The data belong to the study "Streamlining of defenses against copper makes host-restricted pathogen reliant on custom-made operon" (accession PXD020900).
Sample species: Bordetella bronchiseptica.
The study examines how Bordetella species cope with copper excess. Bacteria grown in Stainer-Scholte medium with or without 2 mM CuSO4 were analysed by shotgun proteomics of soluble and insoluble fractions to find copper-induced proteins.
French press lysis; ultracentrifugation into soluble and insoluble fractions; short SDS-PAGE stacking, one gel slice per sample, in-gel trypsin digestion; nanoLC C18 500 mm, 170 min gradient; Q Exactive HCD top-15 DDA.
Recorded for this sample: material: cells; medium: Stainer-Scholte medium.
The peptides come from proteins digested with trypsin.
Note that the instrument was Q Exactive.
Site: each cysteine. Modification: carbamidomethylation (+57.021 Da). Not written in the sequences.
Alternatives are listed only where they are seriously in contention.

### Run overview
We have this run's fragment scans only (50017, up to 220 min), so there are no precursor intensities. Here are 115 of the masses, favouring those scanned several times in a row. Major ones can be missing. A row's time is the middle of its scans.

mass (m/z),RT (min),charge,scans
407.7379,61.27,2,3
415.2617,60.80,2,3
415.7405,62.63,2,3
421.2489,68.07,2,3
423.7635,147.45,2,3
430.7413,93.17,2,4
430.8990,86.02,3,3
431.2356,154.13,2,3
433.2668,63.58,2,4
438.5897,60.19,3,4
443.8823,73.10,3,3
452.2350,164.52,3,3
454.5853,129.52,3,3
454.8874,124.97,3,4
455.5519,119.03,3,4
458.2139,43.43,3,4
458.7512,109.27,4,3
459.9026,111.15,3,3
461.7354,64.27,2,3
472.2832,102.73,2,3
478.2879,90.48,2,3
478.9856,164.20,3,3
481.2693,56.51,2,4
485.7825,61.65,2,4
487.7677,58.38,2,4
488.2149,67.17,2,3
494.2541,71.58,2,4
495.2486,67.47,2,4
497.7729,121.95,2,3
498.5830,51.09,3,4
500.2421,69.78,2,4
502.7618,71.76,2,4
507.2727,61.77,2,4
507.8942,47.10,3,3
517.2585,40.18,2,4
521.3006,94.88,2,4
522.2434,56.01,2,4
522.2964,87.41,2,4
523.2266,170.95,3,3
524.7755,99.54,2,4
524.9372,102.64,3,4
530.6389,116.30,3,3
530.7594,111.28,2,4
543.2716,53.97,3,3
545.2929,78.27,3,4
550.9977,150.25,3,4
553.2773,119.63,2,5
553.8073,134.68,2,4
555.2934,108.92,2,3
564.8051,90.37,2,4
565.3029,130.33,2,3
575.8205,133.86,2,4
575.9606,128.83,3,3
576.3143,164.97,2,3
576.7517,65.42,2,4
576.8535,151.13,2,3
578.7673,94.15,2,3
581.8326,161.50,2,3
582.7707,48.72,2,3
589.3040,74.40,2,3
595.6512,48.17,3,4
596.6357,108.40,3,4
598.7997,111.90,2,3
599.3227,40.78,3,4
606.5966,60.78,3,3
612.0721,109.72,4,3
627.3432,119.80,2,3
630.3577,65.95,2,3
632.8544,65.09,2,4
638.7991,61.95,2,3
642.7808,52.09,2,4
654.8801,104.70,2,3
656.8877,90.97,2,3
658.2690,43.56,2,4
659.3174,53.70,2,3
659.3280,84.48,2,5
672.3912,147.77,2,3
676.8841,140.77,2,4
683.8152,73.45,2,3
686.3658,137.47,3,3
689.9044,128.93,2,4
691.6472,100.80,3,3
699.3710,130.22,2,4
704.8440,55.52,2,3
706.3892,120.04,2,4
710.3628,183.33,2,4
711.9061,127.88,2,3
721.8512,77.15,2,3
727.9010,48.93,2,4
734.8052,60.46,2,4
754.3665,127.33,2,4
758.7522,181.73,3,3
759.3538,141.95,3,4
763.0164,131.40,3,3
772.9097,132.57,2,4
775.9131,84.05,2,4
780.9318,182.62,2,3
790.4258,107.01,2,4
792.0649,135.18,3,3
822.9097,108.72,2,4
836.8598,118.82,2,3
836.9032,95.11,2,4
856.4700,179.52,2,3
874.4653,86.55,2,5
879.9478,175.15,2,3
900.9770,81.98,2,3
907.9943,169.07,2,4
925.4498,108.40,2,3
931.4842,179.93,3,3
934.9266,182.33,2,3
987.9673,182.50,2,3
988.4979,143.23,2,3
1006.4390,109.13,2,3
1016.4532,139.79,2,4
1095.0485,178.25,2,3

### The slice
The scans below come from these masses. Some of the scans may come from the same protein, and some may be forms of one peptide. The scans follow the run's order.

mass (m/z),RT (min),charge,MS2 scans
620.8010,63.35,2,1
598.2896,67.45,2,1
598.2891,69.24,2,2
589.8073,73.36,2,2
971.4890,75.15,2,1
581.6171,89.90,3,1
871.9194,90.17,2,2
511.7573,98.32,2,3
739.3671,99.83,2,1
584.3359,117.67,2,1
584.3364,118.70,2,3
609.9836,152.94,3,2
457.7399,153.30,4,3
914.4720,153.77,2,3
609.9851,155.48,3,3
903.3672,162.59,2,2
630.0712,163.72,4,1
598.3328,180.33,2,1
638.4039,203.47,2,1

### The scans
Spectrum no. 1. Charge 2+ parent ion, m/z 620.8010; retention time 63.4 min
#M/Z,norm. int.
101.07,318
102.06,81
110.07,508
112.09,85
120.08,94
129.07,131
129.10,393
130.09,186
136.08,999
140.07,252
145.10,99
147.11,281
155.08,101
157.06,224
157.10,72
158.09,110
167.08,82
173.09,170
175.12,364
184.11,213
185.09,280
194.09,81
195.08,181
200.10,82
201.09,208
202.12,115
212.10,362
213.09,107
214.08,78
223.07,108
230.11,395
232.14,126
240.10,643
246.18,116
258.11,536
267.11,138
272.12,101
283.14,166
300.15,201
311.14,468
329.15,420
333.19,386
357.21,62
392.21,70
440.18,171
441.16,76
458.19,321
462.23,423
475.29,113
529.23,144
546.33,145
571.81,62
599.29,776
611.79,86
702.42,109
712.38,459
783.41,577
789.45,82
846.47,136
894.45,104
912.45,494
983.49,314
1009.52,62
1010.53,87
Sequences that fit:
1. (+27.99)-QTAEALHETGR - 90%
From: 5-methyltetrahydropteroyltriglutamate--homocysteine methyltransferase (metE, Q7WKM7)
Fragment ions:
599.29  y5
240.10  b2-H2O
783.41  y7
258.11  b2
110.07  immonium H
912.45  y8
311.14  b3-H2O
712.38  y6
462.23  y4
329.15  b3
230.11  a2
333.19  y3
175.12  y1
458.19  b4
101.07  immonium Q
983.49  y9
157.06  b1
201.09  int. AE
300.15  y5++
440.18  b4-H2O
173.09  int. TA
529.23  b5
267.11  int. HE
129.07  a1
232.14  y2
158.09  y1-NH3
894.45  y8-H2O
272.12  int. AEA
155.08  int. TA-H2O
145.10  int. TA-CO
611.79  p-H2O++
112.09  immonium R-NH3
102.06  immonium E
441.16  b4-NH3
392.21  y7++

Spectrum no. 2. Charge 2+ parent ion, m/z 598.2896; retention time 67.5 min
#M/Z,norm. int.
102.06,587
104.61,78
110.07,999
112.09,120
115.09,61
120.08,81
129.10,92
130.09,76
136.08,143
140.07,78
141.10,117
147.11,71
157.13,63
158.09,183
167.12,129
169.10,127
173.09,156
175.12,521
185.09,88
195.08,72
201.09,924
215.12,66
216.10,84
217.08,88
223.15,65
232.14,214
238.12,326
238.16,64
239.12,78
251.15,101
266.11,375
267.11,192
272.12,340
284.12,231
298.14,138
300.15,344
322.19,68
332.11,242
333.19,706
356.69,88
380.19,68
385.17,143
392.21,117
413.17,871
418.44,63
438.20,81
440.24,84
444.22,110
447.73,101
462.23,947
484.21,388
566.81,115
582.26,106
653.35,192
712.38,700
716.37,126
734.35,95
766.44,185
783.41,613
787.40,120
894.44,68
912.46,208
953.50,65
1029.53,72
Relative to scan 1, this peptide measures about 45.02 Da lighter. Recurring here: scan 1's y2, y3, y4, y5++, y6, y7, y7++ and y8. Shifted by that mass: that scan's b3 to 284.12, b4 to 413.17, b5 to 484.21.
Sequences that fit:
1. (-17.03)-QTAEALHETGR - 99%
From: 5-methyltetrahydropteroyltriglutamate--homocysteine methyltransferase (metE, Q7WKM7)
Fragment ions:
110.07  immonium H
462.23  y4
201.09  int. AE
413.17  b4
333.19  y3
712.38  y6
783.41  y7
102.06  immonium E
175.12  y1
484.21  b5
266.11  b3-H2O
300.15  y5++
272.12  int. AEA
284.12  b3
232.14  y2
912.46  y8
267.11  int. HE
158.09  y1-NH3
173.09  int. TA
385.17  a4
112.09  immonium R-NH3
392.21  y7++
444.22  y4-H2O
582.26  y5-NH3
447.73  y8-H2O++
251.15  int. LH
734.35  b7
185.09  a2
356.69  y6++
195.08  b2-H2O
380.19  int. LHE
322.19  int. ALH
894.44  y8-H2O
215.12  y2-NH3
223.15  int. LH-CO

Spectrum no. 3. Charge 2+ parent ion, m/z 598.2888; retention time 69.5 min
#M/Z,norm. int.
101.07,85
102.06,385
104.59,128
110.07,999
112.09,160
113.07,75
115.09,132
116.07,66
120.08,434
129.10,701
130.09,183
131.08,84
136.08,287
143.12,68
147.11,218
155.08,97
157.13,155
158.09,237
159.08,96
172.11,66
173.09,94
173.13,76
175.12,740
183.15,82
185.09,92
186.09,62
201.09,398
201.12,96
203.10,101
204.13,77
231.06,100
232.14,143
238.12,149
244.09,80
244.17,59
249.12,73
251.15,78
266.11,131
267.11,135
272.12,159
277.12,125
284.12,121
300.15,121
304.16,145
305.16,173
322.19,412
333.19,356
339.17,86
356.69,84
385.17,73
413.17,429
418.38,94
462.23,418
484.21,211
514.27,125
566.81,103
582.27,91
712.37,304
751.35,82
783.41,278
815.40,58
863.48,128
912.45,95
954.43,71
Same precursor as scan 2, but 2 min later. Recurring here: scan 2's y2, y3, y4, y5++, y6, y6++, y7 and y8.
Sequences that fit:
1. (-17.03)-QTAEALHETGR - 99%
From: 5-methyltetrahydropteroyltriglutamate--homocysteine methyltransferase (metE, Q7WKM7)
Fragment ions:
110.07  immonium H
175.12  y1
413.17  b4
462.23  y4
322.19  int. ALH
201.09  int. AE
102.06  immonium E
333.19  y3
712.37  y6
783.41  y7
158.09  y1-NH3
484.21  b5
112.09  immonium R-NH3
272.12  int. AEA
232.14  y2
267.11  int. HE
266.11  b3-H2O
300.15  y5++
284.12  b3
155.08  int. TA-H2O
159.08  int. TG
912.45  y8
173.09  int. TA
185.09  a2
582.27  y5-NH3
101.07  immonium Q
356.69  y6++
131.08  int. TG-CO
251.15  int. LH
385.17  a4

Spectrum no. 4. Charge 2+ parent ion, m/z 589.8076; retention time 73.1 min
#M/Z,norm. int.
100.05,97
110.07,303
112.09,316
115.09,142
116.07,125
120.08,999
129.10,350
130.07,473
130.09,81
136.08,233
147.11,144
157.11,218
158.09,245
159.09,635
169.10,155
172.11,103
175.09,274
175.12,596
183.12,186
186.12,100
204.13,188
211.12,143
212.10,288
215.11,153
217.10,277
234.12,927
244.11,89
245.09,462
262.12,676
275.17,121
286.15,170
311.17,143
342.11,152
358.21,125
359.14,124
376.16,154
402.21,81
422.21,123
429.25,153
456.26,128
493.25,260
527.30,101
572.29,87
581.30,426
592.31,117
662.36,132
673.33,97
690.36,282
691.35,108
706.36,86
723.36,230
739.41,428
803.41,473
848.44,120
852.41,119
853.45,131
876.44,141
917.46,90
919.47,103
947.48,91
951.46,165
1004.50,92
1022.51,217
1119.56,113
Sequences that fit:
1. RAVEAYWAGR - 99%
From: 5-methyltetrahydropteroyltriglutamate--homocysteine methyltransferase (metE, Q7WKM7)
Fragment ions:
159.09  immonium W
175.12  y1
581.30  p-NH3++
112.09  immonium R-NH3
690.36  b6
158.09  y1-NH3
136.08  immonium Y
723.36  y6
157.11  y1-H2O
1022.51  y9
286.15  y3-NH3
951.46  y8
215.11  y2-NH3
211.12  b2-NH3
876.44  b7
662.36  a6
456.26  b4
848.44  a7
852.41  y7
527.30  b5
673.33  b6-NH3
1004.50  b9
947.48  b8
Likely also present: NFNPNVAM(+15.99)AGK/2 at m/z 589.78, with y1 147.11, y2 204.13, b2 262.12, y3 275.17, b3 376.16, y4 422.21, y5 493.25, y6 592.31, y7 706.36, y8 803.41

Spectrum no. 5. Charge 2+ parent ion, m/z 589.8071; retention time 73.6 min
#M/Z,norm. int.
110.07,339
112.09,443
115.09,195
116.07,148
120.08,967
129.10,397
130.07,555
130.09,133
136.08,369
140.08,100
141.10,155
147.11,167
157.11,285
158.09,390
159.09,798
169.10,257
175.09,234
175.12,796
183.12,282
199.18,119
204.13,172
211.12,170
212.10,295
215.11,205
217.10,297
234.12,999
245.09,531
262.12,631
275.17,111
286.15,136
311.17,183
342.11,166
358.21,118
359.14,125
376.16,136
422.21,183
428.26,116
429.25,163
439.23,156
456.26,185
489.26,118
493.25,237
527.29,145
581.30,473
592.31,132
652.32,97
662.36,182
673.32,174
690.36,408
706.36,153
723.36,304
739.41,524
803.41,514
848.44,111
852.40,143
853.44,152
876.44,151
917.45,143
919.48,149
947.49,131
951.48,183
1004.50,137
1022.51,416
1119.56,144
Same precursor as scan 4. Recurring here: that scan's b7, b8, b9, y1, y6, y7, y8 and y9.
Sequences that fit:
1. RAVEAYWAGR - 99%
From: 5-methyltetrahydropteroyltriglutamate--homocysteine methyltransferase (metE, Q7WKM7)
Fragment ions:
159.09  immonium W
175.12  y1
581.30  p-NH3++
112.09  immonium R-NH3
1022.51  y9
690.36  b6
158.09  y1-NH3
136.08  immonium Y
723.36  y6
157.11  y1-H2O
215.11  y2-NH3
456.26  b4
951.48  y8
662.36  a6
673.32  b6-NH3
211.12  b2-NH3
439.23  b4-NH3
876.44  b7
919.48  a8
527.29  b5
852.40  y7
1004.50  b9
286.15  y3-NH3
947.49  b8
489.26  y4
428.26  a4
848.44  a7
652.32  y5
Likely also present: NFNPNVAM(+15.99)AGK/2 at m/z 589.78, with y1 147.11, y2 204.13, b2 262.12, y3 275.17, b3 376.16, y4 422.21, y5 493.25, y6 592.31, y7 706.36, y8 803.41, y9 917.45

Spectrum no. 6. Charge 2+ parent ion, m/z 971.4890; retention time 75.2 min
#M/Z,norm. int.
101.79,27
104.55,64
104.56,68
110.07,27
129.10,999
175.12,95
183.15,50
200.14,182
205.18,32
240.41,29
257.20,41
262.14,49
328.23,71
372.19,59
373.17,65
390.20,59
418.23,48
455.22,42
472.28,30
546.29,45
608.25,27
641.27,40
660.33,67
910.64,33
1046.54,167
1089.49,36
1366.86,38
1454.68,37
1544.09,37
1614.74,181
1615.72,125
Sequences that fit:
1. AKKPLEDADQWNGVQDK - 90%
From: Ferredoxin (fdxA, A0ABR4RJA7)
Fragment ions:
129.10  y1-H2O
200.14  b2
1614.74  y14
328.23  b3
660.33  y6
373.17  y3-NH3
390.20  y3
372.19  y3-H2O
262.14  y2
418.23  b8-H2O++
546.29  y5
455.22  int. PLED
1089.49  y9

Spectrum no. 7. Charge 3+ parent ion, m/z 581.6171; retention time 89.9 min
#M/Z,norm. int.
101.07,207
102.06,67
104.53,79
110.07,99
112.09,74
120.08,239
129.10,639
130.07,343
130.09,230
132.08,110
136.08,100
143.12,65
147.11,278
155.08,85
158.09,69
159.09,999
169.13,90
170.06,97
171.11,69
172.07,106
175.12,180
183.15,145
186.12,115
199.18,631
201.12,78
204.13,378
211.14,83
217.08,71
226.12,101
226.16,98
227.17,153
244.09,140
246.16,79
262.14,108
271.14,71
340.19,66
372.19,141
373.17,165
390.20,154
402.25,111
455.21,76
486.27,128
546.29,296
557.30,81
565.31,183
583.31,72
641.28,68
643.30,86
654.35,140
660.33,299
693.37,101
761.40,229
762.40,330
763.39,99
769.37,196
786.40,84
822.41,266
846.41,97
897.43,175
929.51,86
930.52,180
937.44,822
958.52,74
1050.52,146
Relative to scan 6, this peptide measures about 199.13 Da lighter. Shared peaks include that scan's y2, y3, y5 and y6.
Sequences that fit:
1. KPLEDADQWNGVQDK - 99%
From: Ferredoxin (fdxA, A0ABR4RJA7)
Fragment ions:
159.09  immonium W
129.10  y1-H2O
660.33  y6
546.29  y5
147.11  y1
130.09  y1-NH3
101.07  immonium Q
769.37  b7
897.43  b8
373.17  y3-NH3
390.20  y3
372.19  y3-H2O
654.35  b6
262.14  y2
226.16  b2
846.41  y7
643.30  y6-NH3
455.21  int. PLED
583.31  b5
271.14  int. NGV
641.28  int. PLEDAD
102.06  immonium E
340.19  int. PLE
Likely also present: IIDEQYGVAR/2 at m/z 582.31, with y1 175.12, b2 227.17, y2 246.16, y4 402.25, y5 565.31, y6 693.37, y7 822.41, y8 937.44, y9 1050.52

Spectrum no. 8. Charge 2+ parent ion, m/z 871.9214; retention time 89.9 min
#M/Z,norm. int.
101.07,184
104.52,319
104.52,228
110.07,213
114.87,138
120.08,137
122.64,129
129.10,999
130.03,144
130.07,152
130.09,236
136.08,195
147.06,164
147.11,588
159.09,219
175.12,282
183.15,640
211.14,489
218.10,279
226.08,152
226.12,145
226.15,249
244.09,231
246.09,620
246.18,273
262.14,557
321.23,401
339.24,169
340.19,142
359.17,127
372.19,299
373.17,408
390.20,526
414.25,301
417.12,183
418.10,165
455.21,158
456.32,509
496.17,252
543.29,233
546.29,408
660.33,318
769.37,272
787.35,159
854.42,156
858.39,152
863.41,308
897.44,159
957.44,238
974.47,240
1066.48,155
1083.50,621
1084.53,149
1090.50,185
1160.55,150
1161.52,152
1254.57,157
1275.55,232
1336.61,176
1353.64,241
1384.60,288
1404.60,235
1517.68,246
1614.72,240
The same neutral mass as scan 7, at another charge and at about the same time. Recurring here: that scan's b2, b7, b8, y1, y2, y3, y5 and y6.
Sequences that fit:
1. KPLEDADQWNGVQDK - 99%
From: Ferredoxin (fdxA, A0ABR4RJA7)
Fragment ions:
129.10  y1-H2O
183.15  int. PL-CO
1083.50  b9
147.11  y1
262.14  y2
390.20  y3
211.14  int. PL
373.17  y3-NH3
546.29  y5
321.23  b3-H2O
660.33  y6
863.41  p-NH3++
372.19  y3-H2O
769.37  b7
226.15  b2
1517.68  y13
1353.64  b12
1614.72  y14
974.47  y8
957.44  y8-NH3
130.09  y1-NH3
1404.60  y12
1275.55  y11
244.09  int. DQ
159.09  immonium W
101.07  immonium Q
1336.61  b12-NH3
339.24  b3
897.44  b8
455.21  int. PLED
1254.57  b11
1066.48  b9-NH3
1160.55  y10
340.19  int. PLE

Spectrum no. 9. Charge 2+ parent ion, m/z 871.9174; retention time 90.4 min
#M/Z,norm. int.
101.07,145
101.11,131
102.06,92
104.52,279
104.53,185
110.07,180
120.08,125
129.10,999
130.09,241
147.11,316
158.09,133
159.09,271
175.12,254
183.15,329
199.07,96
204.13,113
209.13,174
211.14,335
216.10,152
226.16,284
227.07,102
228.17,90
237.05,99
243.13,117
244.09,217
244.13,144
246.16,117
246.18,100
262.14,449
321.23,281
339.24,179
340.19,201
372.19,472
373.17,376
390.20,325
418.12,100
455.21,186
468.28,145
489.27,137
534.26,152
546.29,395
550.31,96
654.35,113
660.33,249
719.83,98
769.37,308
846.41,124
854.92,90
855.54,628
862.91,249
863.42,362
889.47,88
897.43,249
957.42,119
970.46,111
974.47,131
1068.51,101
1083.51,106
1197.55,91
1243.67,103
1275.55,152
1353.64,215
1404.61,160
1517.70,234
The same precursor as scan 8. The peaks in common include scan 8's y2, y3, y5, y6, y8, y11, y12 and y13.
Sequences that fit:
1. KPLEDADQWNGVQDK - 99%
From: Ferredoxin (fdxA, A0ABR4RJA7)
Fragment ions:
129.10  y1-H2O
372.19  y3-H2O
262.14  y2
546.29  y5
373.17  y3-NH3
863.42  p-NH3++
211.14  int. PL
183.15  int. PL-CO
390.20  y3
147.11  y1
769.37  b7
226.16  b2
321.23  b3-H2O
159.09  immonium W
897.43  b8
862.91  p-H2O++
660.33  y6
130.09  y1-NH3
1517.70  y13
244.09  int. DQ
1353.64  b12
340.19  int. PLE
455.21  int. PLED
339.24  b3
209.13  b2-NH3
1404.61  y12
1275.55  y11
216.10  int. DQ-CO
101.07  immonium Q
468.28  b4
244.13  y2-H2O
489.27  y4
101.11  a1
974.47  y8
846.41  y7
243.13  int. LE
654.35  b6
1083.51  b9
102.06  immonium E
1197.55  b10

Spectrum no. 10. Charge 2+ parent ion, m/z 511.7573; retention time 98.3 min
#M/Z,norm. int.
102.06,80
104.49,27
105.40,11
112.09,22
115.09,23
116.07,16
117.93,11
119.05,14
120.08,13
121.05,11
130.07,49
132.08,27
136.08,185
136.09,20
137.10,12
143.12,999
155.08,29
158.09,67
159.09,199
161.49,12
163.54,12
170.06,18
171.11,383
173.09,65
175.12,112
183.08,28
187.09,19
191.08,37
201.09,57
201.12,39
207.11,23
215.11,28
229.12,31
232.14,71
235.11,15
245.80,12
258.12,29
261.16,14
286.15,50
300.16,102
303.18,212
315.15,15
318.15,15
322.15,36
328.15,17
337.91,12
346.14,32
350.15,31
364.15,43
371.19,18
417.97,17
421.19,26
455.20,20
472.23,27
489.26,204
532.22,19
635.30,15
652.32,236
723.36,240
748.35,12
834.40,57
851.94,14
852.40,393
Compared with scan 5, the neutral mass is about 156.10 Da lighter. Recurring here: scan 5's y1, y4, y5, y6 and y7. Moved by the same mass: scan 5's b4 to 300.16 (b3 here), b5 to 371.19 (b4 here).
Sequences that fit:
1. AVEAYWAGR - 99%
From: 5-methyltetrahydropteroyltriglutamate--homocysteine methyltransferase (metE, Q7WKM7)
Fragment ions:
143.12  a2
852.40  y7
171.11  b2
723.36  y6
652.32  y5
303.18  y3
489.26  y4
159.09  immonium W
136.08  immonium Y
175.12  y1
300.16  b3
102.06  immonium E
232.14  y2
158.09  y1-NH3
173.09  int. EA-CO
834.40  y7-H2O
201.09  int. EA
286.15  y3-NH3
364.15  int. EAY
201.12  int. VE-CO
322.15  int. YW-CO
346.14  int. EAY-H2O
350.15  int. YW
229.12  int. VE
258.12  int. WA
215.11  y2-NH3
183.08  int. EA-H2O
472.23  y4-NH3
421.19  int. AYW
207.11  int. AY-CO
112.09  immonium R-NH3
371.19  b4
315.15  int. WAG
635.30  y5-NH3
235.11  int. AY

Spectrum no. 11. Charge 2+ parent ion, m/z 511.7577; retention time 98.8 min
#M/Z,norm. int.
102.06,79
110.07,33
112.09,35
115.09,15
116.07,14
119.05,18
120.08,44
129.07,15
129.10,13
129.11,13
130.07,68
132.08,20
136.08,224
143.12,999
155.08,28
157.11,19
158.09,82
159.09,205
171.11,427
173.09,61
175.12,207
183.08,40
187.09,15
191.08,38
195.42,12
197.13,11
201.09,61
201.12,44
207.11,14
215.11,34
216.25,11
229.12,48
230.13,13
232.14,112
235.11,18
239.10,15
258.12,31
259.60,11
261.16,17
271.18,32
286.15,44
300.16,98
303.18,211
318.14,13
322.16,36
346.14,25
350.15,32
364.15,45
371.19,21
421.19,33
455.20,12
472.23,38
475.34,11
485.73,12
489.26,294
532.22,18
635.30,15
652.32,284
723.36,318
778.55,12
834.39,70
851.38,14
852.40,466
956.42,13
Same precursor as scan 10. The peaks in common include scan 10's b4, y1, y2, y3, y4, y5, y6 and y7.
Sequences that fit:
1. AVEAYWAGR - 99%
From: 5-methyltetrahydropteroyltriglutamate--homocysteine methyltransferase (metE, Q7WKM7)
Fragment ions:
143.12  a2
852.40  y7
171.11  b2
723.36  y6
489.26  y4
652.32  y5
136.08  immonium Y
303.18  y3
175.12  y1
159.09  immonium W
232.14  y2
300.16  b3
158.09  y1-NH3
102.06  immonium E
834.39  y7-H2O
201.09  int. EA
173.09  int. EA-CO
229.12  int. VE
364.15  int. EAY
201.12  int. VE-CO
286.15  y3-NH3
183.08  int. EA-H2O
472.23  y4-NH3
322.16  int. YW-CO
112.09  immonium R-NH3
215.11  y2-NH3
421.19  int. AYW
350.15  int. YW
258.12  int. WA
346.14  int. EAY-H2O
371.19  b4
157.11  y1-H2O
235.11  int. AY
129.07  int. AG
635.30  y5-NH3
207.11  int. AY-CO
230.13  int. WA-CO
129.11  immonium R

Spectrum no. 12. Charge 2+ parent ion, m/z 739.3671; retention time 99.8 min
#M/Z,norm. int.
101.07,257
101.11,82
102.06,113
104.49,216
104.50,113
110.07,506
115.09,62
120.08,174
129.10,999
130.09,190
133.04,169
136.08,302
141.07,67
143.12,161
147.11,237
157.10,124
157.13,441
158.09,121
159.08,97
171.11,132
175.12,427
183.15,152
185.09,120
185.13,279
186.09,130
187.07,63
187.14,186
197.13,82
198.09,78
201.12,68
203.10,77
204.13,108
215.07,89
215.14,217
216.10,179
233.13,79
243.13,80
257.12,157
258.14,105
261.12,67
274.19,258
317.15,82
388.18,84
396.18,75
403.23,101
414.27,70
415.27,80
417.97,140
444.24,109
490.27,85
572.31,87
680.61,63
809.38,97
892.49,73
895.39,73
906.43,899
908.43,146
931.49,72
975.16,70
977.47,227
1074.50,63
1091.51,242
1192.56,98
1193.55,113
Sequences that fit:
1. ALTTNAPYQDEVR - 99%
From: Amidase (L490_4398, A0ABR4RLE3)
Fragment ions:
906.43  y7
157.13  a2
175.12  y1
136.08  immonium Y
185.13  b2
274.19  y2
101.07  immonium Q
1091.51  y9
977.47  y8
158.09  y1-NH3
102.06  immonium E
403.23  y3
1192.56  y10
809.38  y6
572.31  b6
388.18  int. TTNA
317.15  int. TTN
396.18  y6-H2O++

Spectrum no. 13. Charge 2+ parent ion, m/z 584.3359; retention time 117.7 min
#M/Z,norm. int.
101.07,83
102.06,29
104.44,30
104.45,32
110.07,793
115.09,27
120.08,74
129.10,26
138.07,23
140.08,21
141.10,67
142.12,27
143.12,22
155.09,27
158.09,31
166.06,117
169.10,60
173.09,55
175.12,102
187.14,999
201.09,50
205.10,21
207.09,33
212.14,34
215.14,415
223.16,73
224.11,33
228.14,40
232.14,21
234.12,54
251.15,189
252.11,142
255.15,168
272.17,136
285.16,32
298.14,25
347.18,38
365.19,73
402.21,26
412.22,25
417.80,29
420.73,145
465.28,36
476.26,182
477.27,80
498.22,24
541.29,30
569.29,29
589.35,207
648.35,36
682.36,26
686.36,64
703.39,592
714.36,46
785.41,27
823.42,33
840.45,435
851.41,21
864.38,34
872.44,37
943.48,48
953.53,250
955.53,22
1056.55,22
Sequences that fit:
1. TIIHNLGFPR - 99%
From: 5-methyltetrahydropteroyltriglutamate--homocysteine methyltransferase (metE, Q7WKM7)
Fragment ions:
187.14  a2
110.07  immonium H
703.39  y6
840.45  y7
215.14  b2
953.53  y8
589.35  y5
251.15  int. IH
476.26  y4
255.15  y2-NH3
420.73  y7++
252.11  int. HN
272.17  y2
175.12  y1
477.27  y8++
120.08  immonium F
365.19  int. IHN
223.16  int. IH-CO
686.36  y6-NH3
228.14  int. NL
465.28  b4
823.42  y7-NH3
224.11  int. HN-CO
285.16  int. NLG
158.09  y1-NH3
402.21  y3-NH3
412.22  y7-NH3++
205.10  int. GF
Likely also present: EAPAEAEIASHQLMTR/3 at m/z 585.29, with b2 201.09, b3 298.14, b5 498.22, y5 648.35, y6 785.41, y7 872.44, y8 943.48

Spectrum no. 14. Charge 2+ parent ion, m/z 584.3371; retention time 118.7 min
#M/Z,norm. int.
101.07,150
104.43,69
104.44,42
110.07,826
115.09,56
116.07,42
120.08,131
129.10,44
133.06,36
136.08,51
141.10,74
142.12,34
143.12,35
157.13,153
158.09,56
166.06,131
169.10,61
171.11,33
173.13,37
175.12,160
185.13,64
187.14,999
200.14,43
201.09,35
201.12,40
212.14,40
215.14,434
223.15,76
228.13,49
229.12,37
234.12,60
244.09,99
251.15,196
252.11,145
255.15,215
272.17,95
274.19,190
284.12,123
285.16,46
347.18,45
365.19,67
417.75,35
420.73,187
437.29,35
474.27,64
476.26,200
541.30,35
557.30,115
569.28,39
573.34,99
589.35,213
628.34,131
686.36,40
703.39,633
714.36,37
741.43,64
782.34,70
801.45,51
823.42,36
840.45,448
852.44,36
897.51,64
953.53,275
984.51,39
The same precursor as scan 13. Recurring here: that scan's y1, y2, y4, y5, y6, y7, y7++ and y8.
Sequences that fit:
1. TIIHNLGFPR - 99%
From: 5-methyltetrahydropteroyltriglutamate--homocysteine methyltransferase (metE, Q7WKM7)
Fragment ions:
187.14  a2
110.07  immonium H
703.39  y6
840.45  y7
215.14  b2
953.53  y8
255.15  y2-NH3
589.35  y5
476.26  y4
251.15  int. IH
420.73  y7++
175.12  y1
252.11  int. HN
120.08  immonium F
272.17  y2
223.15  int. IH-CO
365.19  int. IHN
158.09  y1-NH3
228.13  int. NL
285.16  int. NLG
200.14  int. NL-CO
686.36  y6-NH3
823.42  y7-NH3
143.12  int. LG-CO
171.11  int. LG

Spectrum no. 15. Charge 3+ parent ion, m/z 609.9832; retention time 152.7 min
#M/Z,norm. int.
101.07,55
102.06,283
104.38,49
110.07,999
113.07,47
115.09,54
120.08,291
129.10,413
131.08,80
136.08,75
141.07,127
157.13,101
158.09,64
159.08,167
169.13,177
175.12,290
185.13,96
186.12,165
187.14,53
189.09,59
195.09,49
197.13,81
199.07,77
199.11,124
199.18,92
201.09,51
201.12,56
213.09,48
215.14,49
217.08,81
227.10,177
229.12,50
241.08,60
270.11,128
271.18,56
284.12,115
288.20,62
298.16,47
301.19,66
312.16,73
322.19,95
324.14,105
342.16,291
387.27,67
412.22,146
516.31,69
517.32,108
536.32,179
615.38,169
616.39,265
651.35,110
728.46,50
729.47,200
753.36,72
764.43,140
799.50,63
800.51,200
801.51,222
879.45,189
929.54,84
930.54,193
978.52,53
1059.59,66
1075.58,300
Sequences that fit:
1. FGHPEGKPVDLDTLFR - 99%
From: 5-methyltetrahydropteroyltriglutamate--homocysteine methyltransferase (metE, Q7WKM7)
Fragment ions:
110.07  immonium H
1075.58  y9
120.08  immonium F
342.16  b3
175.12  y1
102.06  immonium E
879.45  y7
536.32  y4
412.22  int. PEGK
764.43  y6
284.12  int. PEG
651.35  y5
324.14  b3-H2O
322.19  y2
312.16  int. PVD
753.36  b7
158.09  y1-NH3
978.52  y8

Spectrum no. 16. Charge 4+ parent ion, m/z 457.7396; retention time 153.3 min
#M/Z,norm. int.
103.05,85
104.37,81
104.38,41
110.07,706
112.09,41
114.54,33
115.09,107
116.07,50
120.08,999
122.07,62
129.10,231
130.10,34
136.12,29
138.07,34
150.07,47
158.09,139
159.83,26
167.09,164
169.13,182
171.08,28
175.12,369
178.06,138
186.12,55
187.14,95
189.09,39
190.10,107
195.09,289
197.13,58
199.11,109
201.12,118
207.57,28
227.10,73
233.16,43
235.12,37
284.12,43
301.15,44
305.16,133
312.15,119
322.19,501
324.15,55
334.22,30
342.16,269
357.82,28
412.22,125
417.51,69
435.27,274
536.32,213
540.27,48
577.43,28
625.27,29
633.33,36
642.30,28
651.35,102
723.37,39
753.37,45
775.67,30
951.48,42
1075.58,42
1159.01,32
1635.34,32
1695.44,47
The same neutral mass as scan 15, in a different charge state. Recurring here: scan 15's b3, b7, y1, y2, y4, y5 and y9.
Sequences that fit:
1. FGHPEGKPVDLDTLFR - 99%
From: 5-methyltetrahydropteroyltriglutamate--homocysteine methyltransferase (metE, Q7WKM7)
Fragment ions:
120.08  immonium F
110.07  immonium H
322.19  y2
175.12  y1
195.09  int. GH
435.27  y3
342.16  b3
536.32  y4
169.13  int. PV-CO
167.09  int. GH-CO
158.09  y1-NH3
305.16  y2-NH3
412.22  int. PEGK
312.15  int. PVD
199.11  int. PE-CO
651.35  y5
227.10  int. PE
197.13  int. PV
186.12  int. GK
324.15  b3-H2O
540.27  int. PVDLD
753.37  b7
284.12  int. PEG
1075.58  y9
112.09  immonium R-NH3
235.12  int. HP
633.33  y5-H2O
625.27  b6

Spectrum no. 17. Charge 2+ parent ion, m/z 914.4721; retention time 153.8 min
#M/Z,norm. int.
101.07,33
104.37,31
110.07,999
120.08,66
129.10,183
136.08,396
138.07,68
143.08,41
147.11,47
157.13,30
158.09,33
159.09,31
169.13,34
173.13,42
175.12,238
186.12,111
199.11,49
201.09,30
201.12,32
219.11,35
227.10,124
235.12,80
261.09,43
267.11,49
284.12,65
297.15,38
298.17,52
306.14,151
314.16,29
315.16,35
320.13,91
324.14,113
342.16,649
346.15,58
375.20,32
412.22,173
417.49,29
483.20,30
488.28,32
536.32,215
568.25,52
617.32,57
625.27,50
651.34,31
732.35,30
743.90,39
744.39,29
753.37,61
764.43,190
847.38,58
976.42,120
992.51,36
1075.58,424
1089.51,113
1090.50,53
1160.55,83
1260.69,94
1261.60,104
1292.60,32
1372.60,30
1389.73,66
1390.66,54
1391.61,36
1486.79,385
Same neutral mass as scan 16, at another charge and at about the same time. The peaks in common include that scan's b3, b6, b7, y1, y4, y5 and y9.
Sequences that fit:
1. FGHPEGKPVDLDTLFR - 99%
From: 5-methyltetrahydropteroyltriglutamate--homocysteine methyltransferase (metE, Q7WKM7)
Fragment ions:
110.07  immonium H
342.16  b3
1075.58  y9
1486.79  y13
175.12  y1
536.32  y4
764.43  y6
412.22  int. PEGK
227.10  int. PE
324.14  b3-H2O
186.12  int. GK
1260.69  y11
235.12  int. HP
120.08  immonium F
1389.73  y12
284.12  int. PEG
753.37  b7
568.25  b5
625.27  b6
199.11  int. PE-CO
743.90  y13++
297.15  int. EGK-H2O
315.16  int. EGK
158.09  y1-NH3
651.34  y5
314.16  a3
Likely also present: AAYMETAIEDDEIAER/2 at m/z 913.91, with b2 143.08, b3 306.14, y3 375.20, y4 488.28, y5 617.32, y6 732.35, y7 847.38, y8 976.42, y10 1160.55

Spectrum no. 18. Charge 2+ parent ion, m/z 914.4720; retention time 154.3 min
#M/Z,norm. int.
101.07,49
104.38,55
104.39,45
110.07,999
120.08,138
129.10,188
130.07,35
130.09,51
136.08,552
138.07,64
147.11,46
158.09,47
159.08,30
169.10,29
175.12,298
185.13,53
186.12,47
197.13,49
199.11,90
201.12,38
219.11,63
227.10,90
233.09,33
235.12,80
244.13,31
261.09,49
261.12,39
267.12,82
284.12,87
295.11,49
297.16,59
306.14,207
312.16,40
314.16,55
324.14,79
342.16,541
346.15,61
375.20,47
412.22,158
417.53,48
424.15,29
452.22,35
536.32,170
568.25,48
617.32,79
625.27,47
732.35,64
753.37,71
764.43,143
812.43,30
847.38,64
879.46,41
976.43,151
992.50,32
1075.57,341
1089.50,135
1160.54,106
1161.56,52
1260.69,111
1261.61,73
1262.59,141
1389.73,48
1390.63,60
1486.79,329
The same neutral mass as scan 16, in a different charge state. Recurring here: that scan's b3, b6, b7, y1, y4 and y9.
Sequences that fit:
1. FGHPEGKPVDLDTLFR - 99%
From: 5-methyltetrahydropteroyltriglutamate--homocysteine methyltransferase (metE, Q7WKM7)
Fragment ions:
110.07  immonium H
342.16  b3
1075.57  y9
1486.79  y13
175.12  y1
536.32  y4
412.22  int. PEGK
764.43  y6
120.08  immonium F
1260.69  y11
227.10  int. PE
199.11  int. PE-CO
284.12  int. PEG
235.12  int. HP
324.14  b3-H2O
753.37  b7
314.16  a3
197.13  int. PV
568.25  b5
1389.73  y12
158.09  y1-NH3
186.12  int. GK
625.27  b6
879.46  y7
312.16  int. PVD
812.43  y14++
Likely also present: AAYMETAIEDDEIAER/2 at m/z 913.91, with b3 306.14, y3 375.20, y5 617.32, y6 732.35, y7 847.38, y8 976.43, y9 1089.50, y10 1160.54, y12 1390.63

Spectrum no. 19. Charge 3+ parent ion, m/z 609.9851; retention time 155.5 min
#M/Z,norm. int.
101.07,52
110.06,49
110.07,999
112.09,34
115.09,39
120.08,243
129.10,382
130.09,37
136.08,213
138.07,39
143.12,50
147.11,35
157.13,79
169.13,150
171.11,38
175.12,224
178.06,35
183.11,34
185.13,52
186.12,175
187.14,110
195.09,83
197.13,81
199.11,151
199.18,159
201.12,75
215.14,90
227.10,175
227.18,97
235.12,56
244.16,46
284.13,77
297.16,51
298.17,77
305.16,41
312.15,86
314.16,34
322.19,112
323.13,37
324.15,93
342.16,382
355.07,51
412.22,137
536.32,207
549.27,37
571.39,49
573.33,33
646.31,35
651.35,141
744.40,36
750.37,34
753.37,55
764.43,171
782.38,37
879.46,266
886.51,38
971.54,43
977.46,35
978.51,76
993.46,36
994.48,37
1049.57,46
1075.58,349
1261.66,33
The same neutral mass as scan 17, in a different charge state, but 2 min later. Recurring here: that scan's b3, b7, y1, y4, y5, y6 and y9.
Sequences that fit:
1. FGHPEGKPVDLDTLFR - 99%
From: 5-methyltetrahydropteroyltriglutamate--homocysteine methyltransferase (metE, Q7WKM7)
Fragment ions:
110.07  immonium H
342.16  b3
1075.58  y9
879.46  y7
120.08  immonium F
175.12  y1
536.32  y4
227.10  int. PE
186.12  int. GK
764.43  y6
199.11  int. PE-CO
169.13  int. PV-CO
651.35  y5
412.22  int. PEGK
322.19  y2
187.14  int. TL-CO
324.15  b3-H2O
215.14  int. TL
312.15  int. PVD
195.09  int. GH
197.13  int. PV
284.13  int. PEG
978.51  y8
235.12  int. HP
753.37  b7
305.16  y2-NH3
314.16  a3
112.09  immonium R-NH3

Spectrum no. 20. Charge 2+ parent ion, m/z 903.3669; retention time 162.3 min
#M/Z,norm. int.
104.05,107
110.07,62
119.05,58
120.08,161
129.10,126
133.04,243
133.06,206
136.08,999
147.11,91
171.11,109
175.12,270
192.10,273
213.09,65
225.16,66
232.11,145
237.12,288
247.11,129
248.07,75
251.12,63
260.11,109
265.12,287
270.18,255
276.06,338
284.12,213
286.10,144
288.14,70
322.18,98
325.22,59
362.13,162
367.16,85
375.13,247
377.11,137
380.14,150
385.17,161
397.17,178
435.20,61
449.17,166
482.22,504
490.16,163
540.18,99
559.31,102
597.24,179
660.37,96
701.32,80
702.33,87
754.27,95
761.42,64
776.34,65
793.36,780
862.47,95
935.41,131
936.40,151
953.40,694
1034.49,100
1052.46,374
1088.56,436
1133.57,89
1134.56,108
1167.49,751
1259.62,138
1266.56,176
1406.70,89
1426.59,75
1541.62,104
Sequences that fit:
1. YTDCVDVCPVDCFR - 99%
From: Ferredoxin (fdxA, A0ABR4RJA7)
Fragment ions:
136.08  immonium Y
793.36  y6
1167.49  y9
953.40  y7
482.22  y3
1052.46  y8
276.06  int. DC
237.12  a2
265.12  b2
175.12  y1
375.13  int. DCV
133.04  immonium C(cam)
597.24  y4
1266.56  y10
490.16  int. DCVD
362.13  b3-H2O
120.08  immonium F
380.14  b3
232.11  int. CV-CO
377.11  int. TDC
247.11  b2-H2O
260.11  int. CV
1541.62  y12
540.18  b4
322.18  y2
754.27  b6
248.07  int. DC-CO
1426.59  y11
776.34  y6-NH3
Likely also present: IGVMFGNPETTTGGNALK/2 at m/z 903.95, with y1 147.11, b2 171.11, b3 270.18, y6 559.31, y7 660.37, y8 761.42, y9 862.47, y11 1088.56, y13 1259.62, y14 1406.70

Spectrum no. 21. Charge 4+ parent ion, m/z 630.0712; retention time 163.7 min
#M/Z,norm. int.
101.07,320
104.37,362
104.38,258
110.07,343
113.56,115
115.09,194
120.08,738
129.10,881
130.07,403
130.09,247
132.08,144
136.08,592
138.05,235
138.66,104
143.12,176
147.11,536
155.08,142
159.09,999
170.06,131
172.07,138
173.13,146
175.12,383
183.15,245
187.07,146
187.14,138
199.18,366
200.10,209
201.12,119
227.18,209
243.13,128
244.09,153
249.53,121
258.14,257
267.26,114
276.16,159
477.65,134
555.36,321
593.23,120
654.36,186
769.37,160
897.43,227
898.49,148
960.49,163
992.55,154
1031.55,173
Compared with scan 7, the neutral mass is about 774.43 Da heavier. Recurring here: that scan's b6, b7, b8 and y1.
Sequences that fit:
1. KPLEDADQWNGVQDKLQYLEK - 90%
From: Ferredoxin (fdxA, A0ABR4RJA7)
Fragment ions:
159.09  immonium W
129.10  y1-H2O
136.08  immonium Y
147.11  y1
101.07  immonium Q
258.14  y2-H2O
130.09  y1-NH3
897.43  b8
654.36  b6
769.37  b7
276.16  y2

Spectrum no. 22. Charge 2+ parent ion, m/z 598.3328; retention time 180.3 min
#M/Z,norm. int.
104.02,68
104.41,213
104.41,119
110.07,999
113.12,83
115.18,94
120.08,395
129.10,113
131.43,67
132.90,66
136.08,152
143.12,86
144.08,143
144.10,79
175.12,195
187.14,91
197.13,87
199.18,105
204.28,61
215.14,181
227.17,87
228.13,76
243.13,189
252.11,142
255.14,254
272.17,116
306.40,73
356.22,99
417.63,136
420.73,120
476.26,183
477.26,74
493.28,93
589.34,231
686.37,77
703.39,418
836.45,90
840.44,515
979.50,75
Relative to scan 14, the neutral mass is about 27.99 Da heavier. The peaks in common include scan 14's y1, y2, y4, y5, y6, y7 and y7++. Shifted by that mass: that scan's b2 to 243.13.
Sequences that fit:
1. (+27.99)-TIIHNLGFPR - 90%
From: 5-methyltetrahydropteroyltriglutamate--homocysteine methyltransferase (metE, Q7WKM7)
Fragment ions:
110.07  immonium H
840.44  y7
703.39  y6
120.08  immonium F
255.14  y2-NH3
589.34  y5
175.12  y1
243.13  b2
476.26  y4
215.14  a2
252.11  int. HN
420.73  y7++
272.17  y2
199.18  int. II-CO
356.22  b3
493.28  b4
227.17  int. II
686.37  y6-NH3
228.13  int. NL

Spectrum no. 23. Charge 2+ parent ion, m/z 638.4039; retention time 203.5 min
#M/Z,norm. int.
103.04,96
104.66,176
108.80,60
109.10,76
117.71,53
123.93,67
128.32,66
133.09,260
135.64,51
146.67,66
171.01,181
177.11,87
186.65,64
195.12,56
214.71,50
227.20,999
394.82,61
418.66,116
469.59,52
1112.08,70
Sequences that fit: not identified

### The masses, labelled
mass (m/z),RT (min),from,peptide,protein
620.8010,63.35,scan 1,(+27.99)-QTAEALHETGR,metE
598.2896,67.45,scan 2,(-17.03)-QTAEALHETGR,metE
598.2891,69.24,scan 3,(-17.03)-QTAEALHETGR,metE
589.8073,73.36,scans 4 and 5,RAVEAYWAGR,metE
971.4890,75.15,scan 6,AKKPLEDADQWNGVQDK,fdxA
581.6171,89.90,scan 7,KPLEDADQWNGVQDK,fdxA
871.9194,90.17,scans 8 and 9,KPLEDADQWNGVQDK,fdxA
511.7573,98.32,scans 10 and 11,AVEAYWAGR,metE
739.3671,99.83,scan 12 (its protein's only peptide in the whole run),ALTTNAPYQDEVR,Amidase (A0ABR4RLE3) (rests on one peptide)
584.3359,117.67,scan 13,TIIHNLGFPR,metE
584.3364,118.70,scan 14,TIIHNLGFPR,metE
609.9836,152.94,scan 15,FGHPEGKPVDLDTLFR,metE
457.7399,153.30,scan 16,FGHPEGKPVDLDTLFR,metE
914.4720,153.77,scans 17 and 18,FGHPEGKPVDLDTLFR,metE
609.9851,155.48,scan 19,FGHPEGKPVDLDTLFR,metE
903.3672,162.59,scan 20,YTDCVDVCPVDCFR,fdxA
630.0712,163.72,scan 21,KPLEDADQWNGVQDKLQYLEK,fdxA
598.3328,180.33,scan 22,(+27.99)-TIIHNLGFPR,metE
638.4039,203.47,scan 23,no label,-

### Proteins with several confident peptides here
- Scans 1, 2, 3, 4, 5, 10, 11, 13, 14, 15, 16, 17, 18, 19 and 22: 5 peptides of 5-methyltetrahydropteroyltriglutamate--homocysteine methyltransferase (metE, Q7WKM7). These scans cover residues 2-11, 20-40 and 83-98 of its 764 residues.
- Scans 6, 7, 8, 9, 20 and 21: 4 peptides of Ferredoxin (fdxA, A0ABR4RJA7). These scans cover residues 14-27 and 85-107 of its 107 residues.